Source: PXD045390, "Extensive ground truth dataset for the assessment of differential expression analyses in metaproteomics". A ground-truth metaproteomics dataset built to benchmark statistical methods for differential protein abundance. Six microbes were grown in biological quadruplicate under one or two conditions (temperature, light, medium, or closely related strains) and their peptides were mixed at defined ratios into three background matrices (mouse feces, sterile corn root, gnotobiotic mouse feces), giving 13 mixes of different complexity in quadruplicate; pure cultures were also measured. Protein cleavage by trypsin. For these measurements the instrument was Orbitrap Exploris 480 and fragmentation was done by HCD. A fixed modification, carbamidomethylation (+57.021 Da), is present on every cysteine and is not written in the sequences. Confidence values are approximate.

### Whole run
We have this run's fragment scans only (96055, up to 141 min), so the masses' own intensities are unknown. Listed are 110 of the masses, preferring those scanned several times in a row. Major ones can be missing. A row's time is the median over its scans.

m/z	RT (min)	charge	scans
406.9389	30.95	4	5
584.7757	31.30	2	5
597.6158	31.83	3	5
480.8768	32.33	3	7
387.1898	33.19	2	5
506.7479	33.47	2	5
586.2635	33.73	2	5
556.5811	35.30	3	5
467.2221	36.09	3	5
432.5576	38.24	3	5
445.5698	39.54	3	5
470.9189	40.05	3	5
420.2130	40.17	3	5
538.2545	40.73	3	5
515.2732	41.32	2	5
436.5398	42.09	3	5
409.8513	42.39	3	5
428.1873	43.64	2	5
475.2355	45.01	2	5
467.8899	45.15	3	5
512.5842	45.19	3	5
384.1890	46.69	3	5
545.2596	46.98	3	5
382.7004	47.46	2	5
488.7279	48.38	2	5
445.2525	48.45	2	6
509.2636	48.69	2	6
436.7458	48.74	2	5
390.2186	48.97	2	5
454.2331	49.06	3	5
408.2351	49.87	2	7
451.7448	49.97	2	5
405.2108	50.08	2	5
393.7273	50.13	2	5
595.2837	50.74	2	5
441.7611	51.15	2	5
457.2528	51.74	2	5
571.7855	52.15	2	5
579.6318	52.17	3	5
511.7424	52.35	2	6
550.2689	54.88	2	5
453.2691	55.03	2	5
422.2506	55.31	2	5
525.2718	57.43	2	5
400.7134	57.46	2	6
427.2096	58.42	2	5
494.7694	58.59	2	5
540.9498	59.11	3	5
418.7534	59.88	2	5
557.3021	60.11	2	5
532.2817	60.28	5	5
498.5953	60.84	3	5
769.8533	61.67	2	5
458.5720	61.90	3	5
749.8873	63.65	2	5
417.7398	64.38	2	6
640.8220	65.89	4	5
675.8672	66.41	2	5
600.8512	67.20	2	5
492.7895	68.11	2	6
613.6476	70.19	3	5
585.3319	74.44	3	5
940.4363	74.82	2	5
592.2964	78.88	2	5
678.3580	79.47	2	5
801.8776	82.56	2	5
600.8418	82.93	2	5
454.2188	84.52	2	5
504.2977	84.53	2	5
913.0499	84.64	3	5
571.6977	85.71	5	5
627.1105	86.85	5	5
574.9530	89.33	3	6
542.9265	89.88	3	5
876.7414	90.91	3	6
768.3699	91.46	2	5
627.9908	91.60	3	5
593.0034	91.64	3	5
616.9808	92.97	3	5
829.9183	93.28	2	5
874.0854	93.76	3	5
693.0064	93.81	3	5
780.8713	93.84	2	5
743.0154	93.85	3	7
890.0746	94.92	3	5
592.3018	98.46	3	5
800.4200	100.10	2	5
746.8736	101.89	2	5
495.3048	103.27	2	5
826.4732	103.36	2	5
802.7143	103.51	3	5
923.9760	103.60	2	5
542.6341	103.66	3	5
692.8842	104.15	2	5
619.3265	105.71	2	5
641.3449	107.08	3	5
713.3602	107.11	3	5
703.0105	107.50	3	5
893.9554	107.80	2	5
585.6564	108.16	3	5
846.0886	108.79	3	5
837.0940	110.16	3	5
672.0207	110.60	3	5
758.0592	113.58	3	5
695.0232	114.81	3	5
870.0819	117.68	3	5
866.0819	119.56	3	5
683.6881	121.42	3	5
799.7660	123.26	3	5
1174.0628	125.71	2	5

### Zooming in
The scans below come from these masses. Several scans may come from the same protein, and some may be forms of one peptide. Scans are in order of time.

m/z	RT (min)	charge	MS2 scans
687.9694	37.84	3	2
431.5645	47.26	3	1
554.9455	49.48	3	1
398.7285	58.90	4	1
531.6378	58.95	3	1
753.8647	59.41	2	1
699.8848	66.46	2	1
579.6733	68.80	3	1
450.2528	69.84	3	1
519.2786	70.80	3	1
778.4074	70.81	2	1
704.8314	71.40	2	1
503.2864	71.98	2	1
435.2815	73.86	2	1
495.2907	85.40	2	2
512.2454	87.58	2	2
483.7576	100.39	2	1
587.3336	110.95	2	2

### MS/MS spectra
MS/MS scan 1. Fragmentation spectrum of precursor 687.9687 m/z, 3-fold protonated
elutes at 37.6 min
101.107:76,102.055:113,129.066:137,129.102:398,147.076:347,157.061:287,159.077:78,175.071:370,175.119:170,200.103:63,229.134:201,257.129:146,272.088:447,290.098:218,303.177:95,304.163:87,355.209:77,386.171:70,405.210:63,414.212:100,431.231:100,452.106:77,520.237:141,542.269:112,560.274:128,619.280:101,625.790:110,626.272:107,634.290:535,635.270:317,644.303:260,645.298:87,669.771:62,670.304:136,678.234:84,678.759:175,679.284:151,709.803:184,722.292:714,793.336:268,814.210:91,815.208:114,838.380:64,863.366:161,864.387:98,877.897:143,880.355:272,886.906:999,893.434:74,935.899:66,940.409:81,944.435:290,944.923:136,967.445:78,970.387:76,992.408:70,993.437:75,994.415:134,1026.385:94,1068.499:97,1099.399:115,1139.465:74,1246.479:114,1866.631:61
Best candidate: SSDPTRPPETNSASDSEER
Confidence: very strong, 99%
Peaks accounted for: y1 at 175.119; y2 at 304.163; y4 at 520.237; y5 at 635.270; y6 at 722.292; y7 at 793.336; y8 at 880.355; y9 at 994.415; y13^2 at 709.803; y15^2 at 838.380; y16^2 at 886.906; y17^2 at 944.435; b2 at 175.071; b3 at 290.098; b6 at 644.303; b9 at 967.445; b10 at 1068.499; y16-H2O^2 at 877.897; b2-H2O at 157.061; b3-H2O at 272.088; b12-H2O^2 at 626.272; b18-NH3^2 at 935.899; a2 at 147.076; int SA at 159.077; int PTR at 355.209; immonium E at 102.055

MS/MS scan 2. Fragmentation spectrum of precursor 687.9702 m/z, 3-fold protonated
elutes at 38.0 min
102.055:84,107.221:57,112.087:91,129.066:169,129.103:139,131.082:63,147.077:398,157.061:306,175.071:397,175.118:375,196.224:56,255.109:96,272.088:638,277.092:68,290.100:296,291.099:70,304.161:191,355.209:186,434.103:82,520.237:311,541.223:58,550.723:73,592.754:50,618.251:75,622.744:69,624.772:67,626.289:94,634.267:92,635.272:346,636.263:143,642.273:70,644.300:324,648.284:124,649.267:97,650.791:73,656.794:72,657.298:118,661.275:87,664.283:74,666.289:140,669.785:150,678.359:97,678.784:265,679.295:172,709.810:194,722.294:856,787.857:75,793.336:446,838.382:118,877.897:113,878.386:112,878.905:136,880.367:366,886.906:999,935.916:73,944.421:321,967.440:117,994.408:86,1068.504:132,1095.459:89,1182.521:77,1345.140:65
The same precursor as scan 1 and at about the same time. Recurring here: that scan's y6, y7, y8, y9, y13^2, y15^2, y16^2 and y17^2.
Best candidate: SSDPTRPPETNSASDSEER
Confidence: very strong, 99%
Peaks accounted for: y1 at 175.118; y2 at 304.161; y4 at 520.237; y5 at 635.272; y6 at 722.294; y7 at 793.336; y8 at 880.367; y9 at 994.408; y10 at 1095.459; y12^2 at 661.275; y13^2 at 709.810; y14^2 at 787.857; y15^2 at 838.382; y16^2 at 886.906; y17^2 at 944.421; b2 at 175.071; b3 at 290.100; b6 at 644.300; b9 at 967.440; b10 at 1068.504; b11 at 1182.521; y16-H2O^2 at 877.897; y16-NH3^2 at 878.386; y17-NH3^2 at 935.916; b2-H2O at 157.061; b3-H2O at 272.088; b6-H2O at 626.289; a2 at 147.077; int PTR at 355.209; int PTRPPE at 678.359; immonium E at 102.055; immonium R-NH3 at 112.087

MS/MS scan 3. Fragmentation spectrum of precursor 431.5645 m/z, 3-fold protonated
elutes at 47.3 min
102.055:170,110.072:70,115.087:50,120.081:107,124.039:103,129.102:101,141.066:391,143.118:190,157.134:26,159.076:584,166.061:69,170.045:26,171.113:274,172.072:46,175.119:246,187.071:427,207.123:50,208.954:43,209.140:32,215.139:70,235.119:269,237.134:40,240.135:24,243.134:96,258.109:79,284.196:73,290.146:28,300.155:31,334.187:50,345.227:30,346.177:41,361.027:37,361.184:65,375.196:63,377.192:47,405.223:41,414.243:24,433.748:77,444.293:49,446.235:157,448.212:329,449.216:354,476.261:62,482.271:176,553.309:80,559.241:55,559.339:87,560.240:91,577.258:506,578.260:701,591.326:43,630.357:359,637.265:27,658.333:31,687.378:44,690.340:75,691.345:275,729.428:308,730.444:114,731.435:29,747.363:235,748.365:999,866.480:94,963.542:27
Best candidate: GEAAPHVAIAAER picked at isotope +1
Confidence: very strong, 99%
Peaks accounted for: y1 at 175.119; y3 at 375.196; y4 at 446.235; y6 at 630.357; y7 at 729.428; y8 at 866.480; y8^2 at 433.748; y9 at 963.542; y9^2 at 482.271; y11^2 at 553.309; b2 at 187.071; b3 at 258.109; a2 at 159.076; int AAP at 240.135; int VAI at 284.196; int PHV at 334.187; int AAPH at 377.192; int APHV at 405.223; immonium E at 102.055; immonium H at 110.072

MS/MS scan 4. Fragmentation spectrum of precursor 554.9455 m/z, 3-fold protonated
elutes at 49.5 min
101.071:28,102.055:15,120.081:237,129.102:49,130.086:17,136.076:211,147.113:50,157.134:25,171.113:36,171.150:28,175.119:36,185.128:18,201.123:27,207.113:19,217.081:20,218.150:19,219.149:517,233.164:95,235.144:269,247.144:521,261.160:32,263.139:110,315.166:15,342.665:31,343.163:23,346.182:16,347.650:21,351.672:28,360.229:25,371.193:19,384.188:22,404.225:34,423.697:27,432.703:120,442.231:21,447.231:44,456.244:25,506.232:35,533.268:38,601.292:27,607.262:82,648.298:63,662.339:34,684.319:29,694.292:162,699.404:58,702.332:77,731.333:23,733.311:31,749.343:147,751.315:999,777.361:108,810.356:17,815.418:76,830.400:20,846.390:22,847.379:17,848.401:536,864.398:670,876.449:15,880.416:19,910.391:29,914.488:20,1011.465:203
Best candidate: RIGCNTLVTDESAAR
Confidence: very strong, 99%
Peaks accounted for: y1 at 175.119; y4 at 404.225; y5 at 533.268; y6 at 648.298; y7 at 749.343; b5 at 601.292; b6 at 702.332; b6^2 at 351.672; b7 at 815.418; b8 at 914.488; y7-H2O at 731.333; y8-H2O at 830.400; b6-H2O at 684.319; b6-H2O^2 at 342.665; b6-NH3^2 at 343.163; immonium E at 102.055

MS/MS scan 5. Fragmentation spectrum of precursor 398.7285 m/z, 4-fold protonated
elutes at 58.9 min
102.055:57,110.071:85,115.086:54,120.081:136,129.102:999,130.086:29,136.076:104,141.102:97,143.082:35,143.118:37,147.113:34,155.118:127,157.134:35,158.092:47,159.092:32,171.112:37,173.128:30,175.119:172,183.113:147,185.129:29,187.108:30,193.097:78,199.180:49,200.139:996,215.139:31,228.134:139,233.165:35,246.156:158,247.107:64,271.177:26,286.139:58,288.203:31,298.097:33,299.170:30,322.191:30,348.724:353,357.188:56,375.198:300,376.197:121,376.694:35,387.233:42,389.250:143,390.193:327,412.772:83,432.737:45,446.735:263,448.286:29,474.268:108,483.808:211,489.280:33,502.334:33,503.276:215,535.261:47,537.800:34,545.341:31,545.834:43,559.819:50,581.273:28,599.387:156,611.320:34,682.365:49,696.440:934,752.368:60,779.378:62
Best candidate: SRETAPHILIVEAR
Confidence: very strong, 99%
Peaks accounted for: y1 at 175.119; y2 at 246.156; y3 at 375.198; y4 at 474.268; b7 at 779.378; b7^2 at 390.193; b8^2 at 446.735; b9^2 at 503.276; b10^2 at 559.819; y1-NH3 at 158.092; y3-H2O at 357.188; immonium E at 102.055; immonium H at 110.071
Apparently also in the isolation window: NIAAKPPLTIR [z=3] - b2 at 228.134; y2 at 288.203; b3 at 299.170; y3 at 389.250; y4 at 502.334; y5 at 599.387; y6 at 696.440

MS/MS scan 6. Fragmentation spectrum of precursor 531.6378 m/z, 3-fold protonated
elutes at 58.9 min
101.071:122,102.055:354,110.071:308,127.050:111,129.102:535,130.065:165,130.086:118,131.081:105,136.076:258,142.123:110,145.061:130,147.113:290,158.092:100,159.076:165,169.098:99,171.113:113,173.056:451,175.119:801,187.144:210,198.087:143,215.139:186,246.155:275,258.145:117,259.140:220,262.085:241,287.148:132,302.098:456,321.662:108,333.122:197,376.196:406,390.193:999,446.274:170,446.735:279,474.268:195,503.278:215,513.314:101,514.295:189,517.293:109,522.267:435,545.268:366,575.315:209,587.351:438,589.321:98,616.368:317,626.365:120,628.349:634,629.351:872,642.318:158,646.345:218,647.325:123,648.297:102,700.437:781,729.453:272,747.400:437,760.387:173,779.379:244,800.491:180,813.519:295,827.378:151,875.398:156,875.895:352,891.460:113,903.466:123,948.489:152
Best candidate: SRETAPHILIVEAR picked at isotope +1
Confidence: very strong, 99%
Peaks accounted for: y1 at 175.119; y2 at 246.155; y4 at 474.268; y5 at 587.351; y6 at 700.437; y7 at 813.519; b5 at 545.268; b6 at 642.318; b6^2 at 321.662; b7 at 779.379; b7^2 at 390.193; b8^2 at 446.735; b9^2 at 503.278; y1-NH3 at 158.092; immonium E at 102.055; immonium H at 110.071

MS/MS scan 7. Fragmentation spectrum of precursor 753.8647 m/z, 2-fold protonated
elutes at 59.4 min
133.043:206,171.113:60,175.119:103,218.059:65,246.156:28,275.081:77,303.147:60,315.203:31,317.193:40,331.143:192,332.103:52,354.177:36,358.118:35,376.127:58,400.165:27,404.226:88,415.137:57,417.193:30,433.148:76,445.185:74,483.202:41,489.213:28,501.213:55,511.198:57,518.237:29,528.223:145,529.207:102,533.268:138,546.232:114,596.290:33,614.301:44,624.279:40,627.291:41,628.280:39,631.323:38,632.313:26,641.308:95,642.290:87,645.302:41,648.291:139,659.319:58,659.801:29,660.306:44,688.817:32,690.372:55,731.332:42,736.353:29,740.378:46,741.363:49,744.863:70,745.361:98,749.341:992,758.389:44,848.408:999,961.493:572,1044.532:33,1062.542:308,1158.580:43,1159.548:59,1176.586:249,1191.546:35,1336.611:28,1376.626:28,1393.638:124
Compared with scan 4, this peptide measures about 156.10 Da lighter. The peaks in common include that scan's y1, y4, y5, y6 and y7. Shifted by that mass: that scan's b5 to 445.185 (b4 here), b6 to 546.232 (b5 here), b7 to 659.319 (b6 here), b8 to 758.389 (b7 here).
Best candidate: IGCNTLVTDESAAR
Confidence: very strong, 99%
Peaks accounted for: y1 at 175.119; y2 at 246.156; y3 at 317.193; y4 at 404.226; y5 at 533.268; y6 at 648.291; y7 at 749.341; y8 at 848.408; y9 at 961.493; y10 at 1062.542; y11 at 1176.586; y12 at 1336.611; y13 at 1393.638; b2 at 171.113; b3 at 331.143; b4 at 445.185; b5 at 546.232; b6 at 659.319; b7 at 758.389; y7-H2O at 731.332; y10-H2O at 1044.532; y11-H2O at 1158.580; y11-NH3 at 1159.548; y12-H2O^2 at 659.801; b5-H2O at 528.223; b5-NH3 at 529.207; b6-H2O at 641.308; b6-NH3 at 642.290; b7-H2O at 740.378; b7-NH3 at 741.363; a3 at 303.147; a4 at 417.193; a5 at 518.237; a6 at 631.323; precursor-H2O^2 at 744.863; int GC at 218.059; int CN at 275.081; int GCN at 332.103; int CNT-H2O at 358.118; int CNT at 376.127; int GCNT at 433.148; int CNTL at 489.213; immonium C(cam) at 133.043; y12-H2O^2+i at 660.306; precursor-H2O^2+i at 745.361

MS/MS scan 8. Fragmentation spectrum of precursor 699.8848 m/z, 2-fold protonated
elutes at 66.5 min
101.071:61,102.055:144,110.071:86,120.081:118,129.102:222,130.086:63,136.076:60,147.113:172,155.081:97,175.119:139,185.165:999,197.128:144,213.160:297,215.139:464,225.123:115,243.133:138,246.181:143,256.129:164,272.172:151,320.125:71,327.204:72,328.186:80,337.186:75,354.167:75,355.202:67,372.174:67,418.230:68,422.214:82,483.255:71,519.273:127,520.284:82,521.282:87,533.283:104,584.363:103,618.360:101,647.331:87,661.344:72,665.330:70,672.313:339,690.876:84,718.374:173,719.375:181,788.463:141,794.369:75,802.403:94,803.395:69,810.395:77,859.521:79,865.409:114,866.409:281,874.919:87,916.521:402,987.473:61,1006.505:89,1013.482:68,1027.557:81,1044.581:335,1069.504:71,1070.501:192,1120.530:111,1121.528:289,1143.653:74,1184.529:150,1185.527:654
Best candidate: PGTVQGAGLGLTTAR
Confidence: very strong, 99%
Peaks accounted for: y1 at 175.119; y6 at 618.360; y8 at 788.463; y10 at 916.521; y11 at 1044.581; y12 at 1143.653; b2 at 155.081; b3 at 256.129; b4 at 355.202; b5 at 483.255; y11-NH3 at 1027.557; b4-H2O at 337.186; a4 at 327.204; precursor-H2O^2 at 690.876; immonium Q at 101.071

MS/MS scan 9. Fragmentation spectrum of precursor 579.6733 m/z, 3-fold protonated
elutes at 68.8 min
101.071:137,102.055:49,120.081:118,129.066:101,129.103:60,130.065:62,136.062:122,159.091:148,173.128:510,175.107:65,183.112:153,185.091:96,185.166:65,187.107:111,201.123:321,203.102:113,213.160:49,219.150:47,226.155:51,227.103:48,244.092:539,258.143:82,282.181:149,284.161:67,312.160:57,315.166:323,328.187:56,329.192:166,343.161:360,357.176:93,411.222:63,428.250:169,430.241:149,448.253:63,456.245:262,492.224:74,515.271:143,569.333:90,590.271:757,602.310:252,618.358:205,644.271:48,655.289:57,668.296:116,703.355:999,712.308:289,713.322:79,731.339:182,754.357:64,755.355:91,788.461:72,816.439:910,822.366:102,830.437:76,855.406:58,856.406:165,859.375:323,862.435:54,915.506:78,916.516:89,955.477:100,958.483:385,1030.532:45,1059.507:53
Relative to scan 8, this peptide measures about 338.24 Da heavier. The peaks in common include that scan's y6, y8 and y10.
Best candidate: LPKPGTVQGAGLGLTTAR
Confidence: weak, 60%
Peaks accounted for: y4 at 448.253; y6 at 618.358; y8 at 788.461; y10 at 916.516; y3-H2O at 329.192; y4-H2O at 430.241; immonium Q at 101.071

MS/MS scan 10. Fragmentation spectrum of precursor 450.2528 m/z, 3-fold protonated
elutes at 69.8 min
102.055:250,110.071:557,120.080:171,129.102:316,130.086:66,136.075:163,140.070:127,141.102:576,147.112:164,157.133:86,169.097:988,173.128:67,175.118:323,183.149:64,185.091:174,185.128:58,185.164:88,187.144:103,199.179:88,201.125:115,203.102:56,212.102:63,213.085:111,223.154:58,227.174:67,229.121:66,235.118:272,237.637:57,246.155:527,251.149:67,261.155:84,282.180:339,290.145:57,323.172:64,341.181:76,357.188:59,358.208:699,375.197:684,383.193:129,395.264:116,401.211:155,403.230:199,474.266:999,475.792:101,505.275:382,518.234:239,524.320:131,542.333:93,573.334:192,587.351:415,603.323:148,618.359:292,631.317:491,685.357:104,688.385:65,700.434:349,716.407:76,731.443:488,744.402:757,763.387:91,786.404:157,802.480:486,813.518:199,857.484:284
Against scan 5, the neutral mass is about 243.15 Da lighter. The peaks in common include that scan's y1, y2, y3 and y4.
Best candidate: ETAPHILIVEAR
Confidence: strong, 90%
Peaks accounted for: y1 at 175.118; y2 at 246.155; y3 at 375.197; y4 at 474.266; y4^2 at 237.637; y5 at 587.351; y6 at 700.434; y7 at 813.518; y8^2 at 475.792; y9^2 at 524.320; y3-H2O at 357.188; y4-NH3^2 at 229.121; b2-H2O at 213.085; b5-H2O at 518.234; b6-H2O at 631.317; b7-H2O at 744.402; b8-H2O at 857.484; a1 at 102.055; a2 at 203.102; int AP-CO at 141.102; int AP at 169.097; int IL-CO at 199.179; int HI-CO at 223.154; int IL at 227.174; int PH at 235.118; int HI at 251.149; immonium H at 110.071

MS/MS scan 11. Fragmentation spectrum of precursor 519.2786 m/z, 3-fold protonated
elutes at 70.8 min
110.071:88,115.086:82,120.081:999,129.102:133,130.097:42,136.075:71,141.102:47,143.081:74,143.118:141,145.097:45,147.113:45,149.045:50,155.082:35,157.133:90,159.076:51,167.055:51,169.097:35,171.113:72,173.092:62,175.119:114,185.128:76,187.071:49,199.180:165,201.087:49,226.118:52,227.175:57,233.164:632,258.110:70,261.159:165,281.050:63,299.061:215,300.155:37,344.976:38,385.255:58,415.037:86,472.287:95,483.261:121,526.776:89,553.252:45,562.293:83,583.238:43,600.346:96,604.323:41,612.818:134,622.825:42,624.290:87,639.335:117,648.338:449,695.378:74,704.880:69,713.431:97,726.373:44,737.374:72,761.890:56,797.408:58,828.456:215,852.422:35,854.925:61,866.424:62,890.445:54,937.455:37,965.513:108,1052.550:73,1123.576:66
Best candidate: FLATASHDLQSPLR
Confidence: very strong, 99%
Peaks accounted for: y1 at 175.119; y3 at 385.255; y4 at 472.287; y5 at 600.346; y6 at 713.431; y7 at 828.456; y8 at 965.513; y8^2 at 483.261; y9 at 1052.550; y9^2 at 526.776; y10 at 1123.576; y10^2 at 562.293; y11^2 at 612.818; y12^2 at 648.338; y13^2 at 704.880; b2 at 261.159; y12-H2O^2 at 639.335; a2 at 233.164; int AT-CO at 145.097; int AT-H2O at 155.082; int LA-CO at 157.133; int AS at 159.076; int AT at 173.092; int LA at 185.128; immonium H at 110.071; immonium F at 120.081

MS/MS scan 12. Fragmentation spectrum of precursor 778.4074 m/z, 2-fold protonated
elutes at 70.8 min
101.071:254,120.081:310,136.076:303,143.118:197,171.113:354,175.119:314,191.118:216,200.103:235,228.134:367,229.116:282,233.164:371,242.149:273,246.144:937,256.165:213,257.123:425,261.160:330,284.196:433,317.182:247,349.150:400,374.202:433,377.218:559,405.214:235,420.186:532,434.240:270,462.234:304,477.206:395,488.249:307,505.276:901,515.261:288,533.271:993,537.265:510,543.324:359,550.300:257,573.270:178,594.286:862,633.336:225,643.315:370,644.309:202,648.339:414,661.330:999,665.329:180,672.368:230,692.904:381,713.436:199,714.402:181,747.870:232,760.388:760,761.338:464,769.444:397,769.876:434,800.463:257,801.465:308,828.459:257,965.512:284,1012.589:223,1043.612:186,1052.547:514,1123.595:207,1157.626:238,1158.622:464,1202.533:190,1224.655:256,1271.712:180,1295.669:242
The same neutral mass as scan 11, in a different charge state and at about the same time. Shared peaks include scan 11's b2, y1, y6, y7, y8, y9, y10 and y12^2.
Best candidate: FLATASHDLQSPLR
Confidence: strong, 90%
Peaks accounted for: y1 at 175.119; y6 at 713.436; y7 at 828.459; y8 at 965.512; y9 at 1052.547; y10 at 1123.595; y12 at 1295.669; y12^2 at 648.339; b2 at 261.160; a2 at 233.164; immonium Q at 101.071; immonium F at 120.081

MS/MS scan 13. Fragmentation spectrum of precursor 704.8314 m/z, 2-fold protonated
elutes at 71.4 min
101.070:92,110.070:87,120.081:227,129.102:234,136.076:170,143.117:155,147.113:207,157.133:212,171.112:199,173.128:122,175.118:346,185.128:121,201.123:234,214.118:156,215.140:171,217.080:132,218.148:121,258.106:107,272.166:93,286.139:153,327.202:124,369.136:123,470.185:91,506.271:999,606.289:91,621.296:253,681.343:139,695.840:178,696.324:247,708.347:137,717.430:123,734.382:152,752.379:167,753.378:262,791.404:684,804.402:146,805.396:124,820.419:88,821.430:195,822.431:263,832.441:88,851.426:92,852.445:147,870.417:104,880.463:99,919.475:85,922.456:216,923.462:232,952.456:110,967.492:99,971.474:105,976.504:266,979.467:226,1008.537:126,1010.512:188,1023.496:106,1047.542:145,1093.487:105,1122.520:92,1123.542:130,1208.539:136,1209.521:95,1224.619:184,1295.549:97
Best candidate: ISDNGMGIDPAYR
Confidence: very strong, 99%
Peaks accounted for: y1 at 175.118; y4 at 506.271; y5 at 621.296; y6 at 734.382; y7 at 791.404; y9 at 979.467; y11 at 1208.539; b2 at 201.123; b5-NH3 at 470.185; a2 at 173.128; int GID at 286.139; immonium Y at 136.076

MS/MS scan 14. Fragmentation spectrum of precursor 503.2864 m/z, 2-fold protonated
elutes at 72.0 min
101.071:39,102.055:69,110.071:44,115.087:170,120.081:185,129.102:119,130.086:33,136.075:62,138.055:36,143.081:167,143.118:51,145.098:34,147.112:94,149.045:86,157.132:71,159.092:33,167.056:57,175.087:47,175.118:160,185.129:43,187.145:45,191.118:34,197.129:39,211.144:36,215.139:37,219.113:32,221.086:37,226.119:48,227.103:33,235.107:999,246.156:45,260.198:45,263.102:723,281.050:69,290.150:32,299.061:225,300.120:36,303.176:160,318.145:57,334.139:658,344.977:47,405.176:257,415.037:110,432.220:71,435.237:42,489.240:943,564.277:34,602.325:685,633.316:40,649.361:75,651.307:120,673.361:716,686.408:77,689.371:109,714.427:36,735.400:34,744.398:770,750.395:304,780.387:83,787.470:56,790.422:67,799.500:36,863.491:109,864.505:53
Best candidate: AALTM[Oxidation]IELK
Confidence: strong, 90%
Peaks accounted for: y1 at 147.112; y2 at 260.198; y5 at 649.361; y6 at 750.395; y7 at 863.491; b2 at 143.081; y1-H2O at 129.102; y1-NH3 at 130.086; y6-CH4SO at 686.408; a2 at 115.087; immonium E at 102.055
Apparently also in the isolation window: DFAALGEAGR [z=2] - y1 at 175.118; b2 at 263.102; y3 at 303.176; b3 at 334.139; b4 at 405.176; y4 at 432.220; y5 at 489.240; y6 at 602.325; y7 at 673.361; y8 at 744.398

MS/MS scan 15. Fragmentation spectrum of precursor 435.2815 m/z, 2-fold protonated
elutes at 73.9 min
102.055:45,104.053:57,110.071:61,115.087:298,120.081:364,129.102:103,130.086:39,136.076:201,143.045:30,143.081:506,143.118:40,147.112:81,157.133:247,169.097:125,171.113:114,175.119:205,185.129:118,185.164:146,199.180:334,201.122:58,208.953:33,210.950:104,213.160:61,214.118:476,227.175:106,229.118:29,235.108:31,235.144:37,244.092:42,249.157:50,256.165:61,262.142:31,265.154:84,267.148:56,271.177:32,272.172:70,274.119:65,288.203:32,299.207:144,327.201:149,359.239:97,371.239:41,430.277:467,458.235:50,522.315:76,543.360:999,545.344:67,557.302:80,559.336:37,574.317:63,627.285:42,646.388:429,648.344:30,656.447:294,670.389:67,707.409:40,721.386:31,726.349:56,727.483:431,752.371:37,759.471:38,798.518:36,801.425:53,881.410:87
Best candidate: AAAILAAIR
Confidence: strong, 95%
Peaks accounted for: y1 at 175.119; y2 at 288.203; y3 at 359.239; y4 at 430.277; y5 at 543.360; y6 at 656.447; y7 at 727.483; y8 at 798.518; b2 at 143.081; b3 at 214.118; b4 at 327.201; y2-NH3 at 271.177; a2 at 115.087; a4 at 299.207; int AI-CO at 157.133; int AI at 185.129; int IL-CO at 199.180; int IL at 227.175; int AAI at 256.165

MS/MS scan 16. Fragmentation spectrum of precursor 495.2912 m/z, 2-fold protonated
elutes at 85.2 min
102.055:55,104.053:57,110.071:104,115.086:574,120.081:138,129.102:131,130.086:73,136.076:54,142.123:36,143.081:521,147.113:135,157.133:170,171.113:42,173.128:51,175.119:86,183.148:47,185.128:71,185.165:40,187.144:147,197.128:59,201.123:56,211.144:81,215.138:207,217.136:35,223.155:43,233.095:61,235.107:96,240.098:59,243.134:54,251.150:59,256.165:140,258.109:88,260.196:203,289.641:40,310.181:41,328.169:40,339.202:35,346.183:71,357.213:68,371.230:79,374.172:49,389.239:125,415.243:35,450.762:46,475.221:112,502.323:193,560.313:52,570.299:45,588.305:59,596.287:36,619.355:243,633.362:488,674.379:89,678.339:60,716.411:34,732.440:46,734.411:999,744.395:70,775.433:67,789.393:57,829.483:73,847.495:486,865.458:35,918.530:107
Relative to scan 14, the neutral mass is about 15.99 Da lighter. Shared peaks include scan 14's b2, y1 and y2. Moved by the same mass: that scan's y5 to 633.362, y6 to 734.411, y7 to 847.495.
Best candidate: AALTMIELK
Confidence: very strong, 99%
Peaks accounted for: y1 at 147.113; y2 at 260.196; y3 at 389.239; y4 at 502.323; y5 at 633.362; y6 at 734.411; y7 at 847.495; y8 at 918.530; b2 at 143.081; b3 at 256.165; b4 at 357.213; y1-H2O at 129.102; y1-NH3 at 130.086; y3-H2O at 371.230; y7-H2O at 829.483; y7-H2O^2 at 415.243; y8-H2O^2 at 450.762; b4-H2O at 339.202; a2 at 115.086; int AL-CO at 157.133; int AL at 185.128; int LT-CO at 187.144; int LT-H2O at 197.128; int LT at 215.138; int TM at 233.095; int IE at 243.134; int MIE at 374.172; int TMIE at 475.221; immonium E at 102.055; immonium M at 104.053

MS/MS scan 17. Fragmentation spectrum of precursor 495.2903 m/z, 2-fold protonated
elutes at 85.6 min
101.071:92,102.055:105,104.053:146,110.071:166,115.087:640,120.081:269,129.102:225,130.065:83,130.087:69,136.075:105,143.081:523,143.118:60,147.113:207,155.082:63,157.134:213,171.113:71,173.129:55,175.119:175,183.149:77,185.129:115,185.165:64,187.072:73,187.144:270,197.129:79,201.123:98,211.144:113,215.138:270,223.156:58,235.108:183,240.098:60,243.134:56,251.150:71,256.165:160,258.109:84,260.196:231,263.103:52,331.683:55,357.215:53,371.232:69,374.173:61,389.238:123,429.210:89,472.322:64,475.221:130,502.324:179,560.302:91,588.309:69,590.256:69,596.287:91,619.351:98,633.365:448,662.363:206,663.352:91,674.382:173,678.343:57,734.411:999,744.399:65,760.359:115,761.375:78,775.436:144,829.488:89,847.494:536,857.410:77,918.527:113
The same precursor as scan 16 and at about the same time. Recurring here: that scan's y1, y2, y3, y4, y5, y6, y7 and y8.
Best candidate: AALTMIELK
Confidence: very strong, 99%
Peaks accounted for: y1 at 147.113; y2 at 260.196; y3 at 389.238; y4 at 502.324; y5 at 633.365; y6 at 734.411; y7 at 847.494; y8 at 918.527; b2 at 143.081; b3 at 256.165; b4 at 357.215; y1-H2O at 129.102; y1-NH3 at 130.087; y3-H2O at 371.232; y7-H2O at 829.488; a2 at 115.087; int AL-CO at 157.134; int AL at 185.129; int LT-CO at 187.144; int LT-H2O at 197.129; int LT at 215.138; int IE at 243.134; int MIE at 374.173; int TMIE at 475.221; immonium E at 102.055; immonium M at 104.053

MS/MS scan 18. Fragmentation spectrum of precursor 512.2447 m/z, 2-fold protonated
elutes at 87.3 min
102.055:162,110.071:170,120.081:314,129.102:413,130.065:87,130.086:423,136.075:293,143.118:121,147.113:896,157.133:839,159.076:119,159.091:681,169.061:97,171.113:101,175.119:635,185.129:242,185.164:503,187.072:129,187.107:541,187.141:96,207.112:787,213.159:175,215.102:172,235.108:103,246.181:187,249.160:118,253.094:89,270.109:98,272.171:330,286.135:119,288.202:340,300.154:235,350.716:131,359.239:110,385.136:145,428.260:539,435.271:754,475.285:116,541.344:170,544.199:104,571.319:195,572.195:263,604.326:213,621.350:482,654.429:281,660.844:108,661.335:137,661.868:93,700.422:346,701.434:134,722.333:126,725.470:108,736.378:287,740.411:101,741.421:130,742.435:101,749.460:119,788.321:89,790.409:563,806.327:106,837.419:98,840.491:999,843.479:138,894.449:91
Best candidate: EGTDWFIR
Confidence: strong, 90%
Peaks accounted for: y1 at 175.119; y2 at 288.202; y3 at 435.271; y4 at 621.350; y5 at 736.378; y6 at 837.419; y7 at 894.449; b2 at 187.072; y4-NH3 at 604.326; b2-H2O at 169.061; b3-H2O at 270.109; b4-H2O at 385.136; a1 at 102.055; a2 at 159.076; immonium F at 120.081; immonium W at 159.091

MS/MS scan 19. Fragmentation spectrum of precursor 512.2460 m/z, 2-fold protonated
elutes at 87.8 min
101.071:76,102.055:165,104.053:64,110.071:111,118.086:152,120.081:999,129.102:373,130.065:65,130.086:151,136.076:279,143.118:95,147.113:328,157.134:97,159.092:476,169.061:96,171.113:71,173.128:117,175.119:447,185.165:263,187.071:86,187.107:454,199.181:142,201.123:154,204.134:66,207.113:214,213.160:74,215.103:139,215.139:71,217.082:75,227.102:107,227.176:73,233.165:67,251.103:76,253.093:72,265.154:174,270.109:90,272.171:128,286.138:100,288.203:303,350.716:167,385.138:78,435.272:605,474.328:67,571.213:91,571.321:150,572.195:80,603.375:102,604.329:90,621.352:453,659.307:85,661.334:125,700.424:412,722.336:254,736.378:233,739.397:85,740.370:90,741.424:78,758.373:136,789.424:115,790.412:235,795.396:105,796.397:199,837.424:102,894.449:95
The same precursor as scan 18 and at about the same time. The peaks in common include scan 18's b2, y1, y2, y3, y4, y5, y6 and y7.
Best candidate: EGTDWFIR
Confidence: very strong, 99%
Peaks accounted for: y1 at 175.119; y2 at 288.203; y3 at 435.272; y4 at 621.352; y5 at 736.378; y6 at 837.424; y7 at 894.449; b2 at 187.071; y4-NH3 at 604.329; b2-H2O at 169.061; b3-H2O at 270.109; b4-H2O at 385.138; b5-H2O at 571.213; a1 at 102.055; immonium F at 120.081; immonium W at 159.092
Apparently also in the isolation window: VKDYTDLPEITLK [z=3] - y1 at 147.113; y4 at 474.328; y5 at 603.375; y6 at 700.424; b6 at 722.336

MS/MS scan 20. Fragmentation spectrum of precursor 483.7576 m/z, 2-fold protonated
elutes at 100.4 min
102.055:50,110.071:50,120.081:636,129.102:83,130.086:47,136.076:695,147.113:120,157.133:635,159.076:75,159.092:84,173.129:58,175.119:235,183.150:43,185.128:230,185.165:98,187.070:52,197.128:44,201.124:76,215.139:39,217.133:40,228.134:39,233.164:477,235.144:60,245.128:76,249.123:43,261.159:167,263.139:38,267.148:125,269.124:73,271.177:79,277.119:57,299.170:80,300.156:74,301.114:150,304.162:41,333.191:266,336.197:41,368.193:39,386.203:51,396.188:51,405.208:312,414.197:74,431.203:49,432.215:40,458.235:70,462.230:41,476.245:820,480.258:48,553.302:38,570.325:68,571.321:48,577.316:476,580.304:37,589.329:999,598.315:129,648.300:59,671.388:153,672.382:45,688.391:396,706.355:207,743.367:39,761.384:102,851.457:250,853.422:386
Best candidate: IFEPFWK
Confidence: very strong, 99%
Peaks accounted for: y1 at 147.113; y2 at 333.191; y3 at 480.258; y4 at 577.316; y5 at 706.355; y6 at 853.422; b2 at 261.159; y1-H2O at 129.102; y1-NH3 at 130.086; a2 at 233.164; int PFW at 431.203; immonium E at 102.055; immonium F at 120.081; immonium W at 159.092
Apparently also in the isolation window: ALDAGGLYVIATER [z=3] - y1 at 175.119; b2 at 185.128; b3 at 300.156; y2 at 304.162; y3 at 405.208; y4 at 476.245; y5 at 589.329; b7 at 598.315; b8 at 761.384; y7 at 851.457

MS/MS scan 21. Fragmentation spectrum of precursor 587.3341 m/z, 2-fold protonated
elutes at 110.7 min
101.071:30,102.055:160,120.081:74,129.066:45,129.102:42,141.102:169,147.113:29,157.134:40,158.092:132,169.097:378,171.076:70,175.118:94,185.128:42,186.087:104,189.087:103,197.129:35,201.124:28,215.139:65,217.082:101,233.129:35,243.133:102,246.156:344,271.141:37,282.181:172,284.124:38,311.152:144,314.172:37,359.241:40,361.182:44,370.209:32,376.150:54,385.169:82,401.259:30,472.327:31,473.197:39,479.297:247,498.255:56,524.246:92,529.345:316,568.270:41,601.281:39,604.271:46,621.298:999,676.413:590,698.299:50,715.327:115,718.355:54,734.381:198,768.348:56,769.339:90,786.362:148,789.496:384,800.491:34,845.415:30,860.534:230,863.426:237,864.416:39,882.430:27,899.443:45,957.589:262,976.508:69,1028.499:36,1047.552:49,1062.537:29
Best candidate: TDPALFGLALR
Confidence: very strong, 99%
Peaks accounted for: y1 at 175.118; y3 at 359.241; y4 at 472.327; y5 at 529.345; y6 at 676.413; y7 at 789.496; y8 at 860.534; y9 at 957.589; y9^2 at 479.297; b2 at 217.082; b4 at 385.169; b5 at 498.255; y1-NH3 at 158.092; a2 at 189.087; int PAL at 282.181; int DPA at 284.124; immonium F at 120.081
Apparently also in the isolation window: NAADTLEALEIPYDAR [z=3] - b2 at 186.087; y2 at 246.156; y3 at 361.182; b5 at 473.197; y4 at 524.246; y5 at 621.298; b7 at 715.327; y6 at 734.381; b8 at 786.362; y7 at 863.426; b9 at 899.443; y8 at 976.508; y9 at 1047.552

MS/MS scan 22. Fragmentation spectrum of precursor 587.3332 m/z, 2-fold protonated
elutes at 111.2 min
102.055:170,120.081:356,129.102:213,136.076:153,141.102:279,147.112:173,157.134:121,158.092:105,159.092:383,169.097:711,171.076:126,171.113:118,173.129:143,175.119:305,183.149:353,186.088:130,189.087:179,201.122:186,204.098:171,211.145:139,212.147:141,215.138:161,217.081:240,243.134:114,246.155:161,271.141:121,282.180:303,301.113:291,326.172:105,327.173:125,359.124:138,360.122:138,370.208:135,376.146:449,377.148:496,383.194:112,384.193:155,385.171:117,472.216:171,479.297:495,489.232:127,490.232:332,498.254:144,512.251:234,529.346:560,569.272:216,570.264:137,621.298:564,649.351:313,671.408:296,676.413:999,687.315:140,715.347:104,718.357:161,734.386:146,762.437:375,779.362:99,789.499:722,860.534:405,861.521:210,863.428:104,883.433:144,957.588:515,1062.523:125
The same precursor as scan 21 and at about the same time. Recurring here: that scan's b5, y1, y5, y6, y7, y8, y9 and y9^2.
Best candidate: TDPALFGLALR
Confidence: very strong, 99%
Peaks accounted for: y1 at 175.119; y5 at 529.346; y6 at 676.413; y7 at 789.499; y8 at 860.534; y9 at 957.588; y9^2 at 479.297; b2 at 217.081; b4 at 385.171; b5 at 498.254; y1-NH3 at 158.092; a2 at 189.087; int PAL at 282.180; immonium F at 120.081

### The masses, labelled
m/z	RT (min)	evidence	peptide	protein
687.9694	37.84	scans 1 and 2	SSDPTRPPETNSASDSEER	histidine kinase (Q1MLI0)
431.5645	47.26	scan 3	GEAAPHVAIAAER picked at isotope +1	histidine kinase (Q1MLI0)
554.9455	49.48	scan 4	RIGCNTLVTDESAAR	Transcriptional regulator (Q1M9D8)
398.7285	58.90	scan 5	SRETAPHILIVEAR	ribH1
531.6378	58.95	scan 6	SRETAPHILIVEAR picked at isotope +1	ribH1
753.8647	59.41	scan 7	IGCNTLVTDESAAR	Transcriptional regulator (Q1M9D8)
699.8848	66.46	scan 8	PGTVQGAGLGLTTAR	histidine kinase (Q1MLI0)
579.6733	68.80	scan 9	LPKPGTVQGAGLGLTTAR (uncertain)	histidine kinase (Q1MLI0), if the peptide is right
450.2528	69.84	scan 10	ETAPHILIVEAR	ribH1
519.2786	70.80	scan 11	FLATASHDLQSPLR	histidine kinase (Q1MLI0)
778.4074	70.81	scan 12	FLATASHDLQSPLR	histidine kinase (Q1MLI0)
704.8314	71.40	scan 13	ISDNGMGIDPAYR	histidine kinase (Q1MLI0)
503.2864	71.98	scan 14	AALTM[Oxidation]IELK	ribH1
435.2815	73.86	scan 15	AAAILAAIR	Transcriptional regulator (Q1M9D8)
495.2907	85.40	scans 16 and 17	AALTMIELK	ribH1
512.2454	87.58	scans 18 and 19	EGTDWFIR	histidine kinase (Q1MLI0)
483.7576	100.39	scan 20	IFEPFWK	histidine kinase (Q1MLI0)
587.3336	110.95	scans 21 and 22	TDPALFGLALR	histidine kinase (Q1MLI0)

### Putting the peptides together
- Scans 1, 2, 3, 8, 11, 12, 13, 18, 19, 20, 21 and 22: 8 peptides of histidine kinase (RL0679, Q1MLI0, Rhizobium johnstonii). These scans cover residues 2-20, 24-37, 128-138, 149-182, 185-191 and 195-209 of its 238 residues. Scan 9 may belong here too.
- Scans 4, 7 and 15: 3 peptides of Transcriptional regulator (pRL80079, Q1M9D8, Rhizobium johnstonii). These scans cover residues 292-315 of its 327 residues.
- Scans 5, 6, 10, 14, 16 and 17: 3 peptides of 6,7-dimethyl-8-ribityllumazine synthase (ribH1, Q1MIT3, Rhizobium johnstonii). These scans cover residues 2-15 and 138-146 of its 151 residues.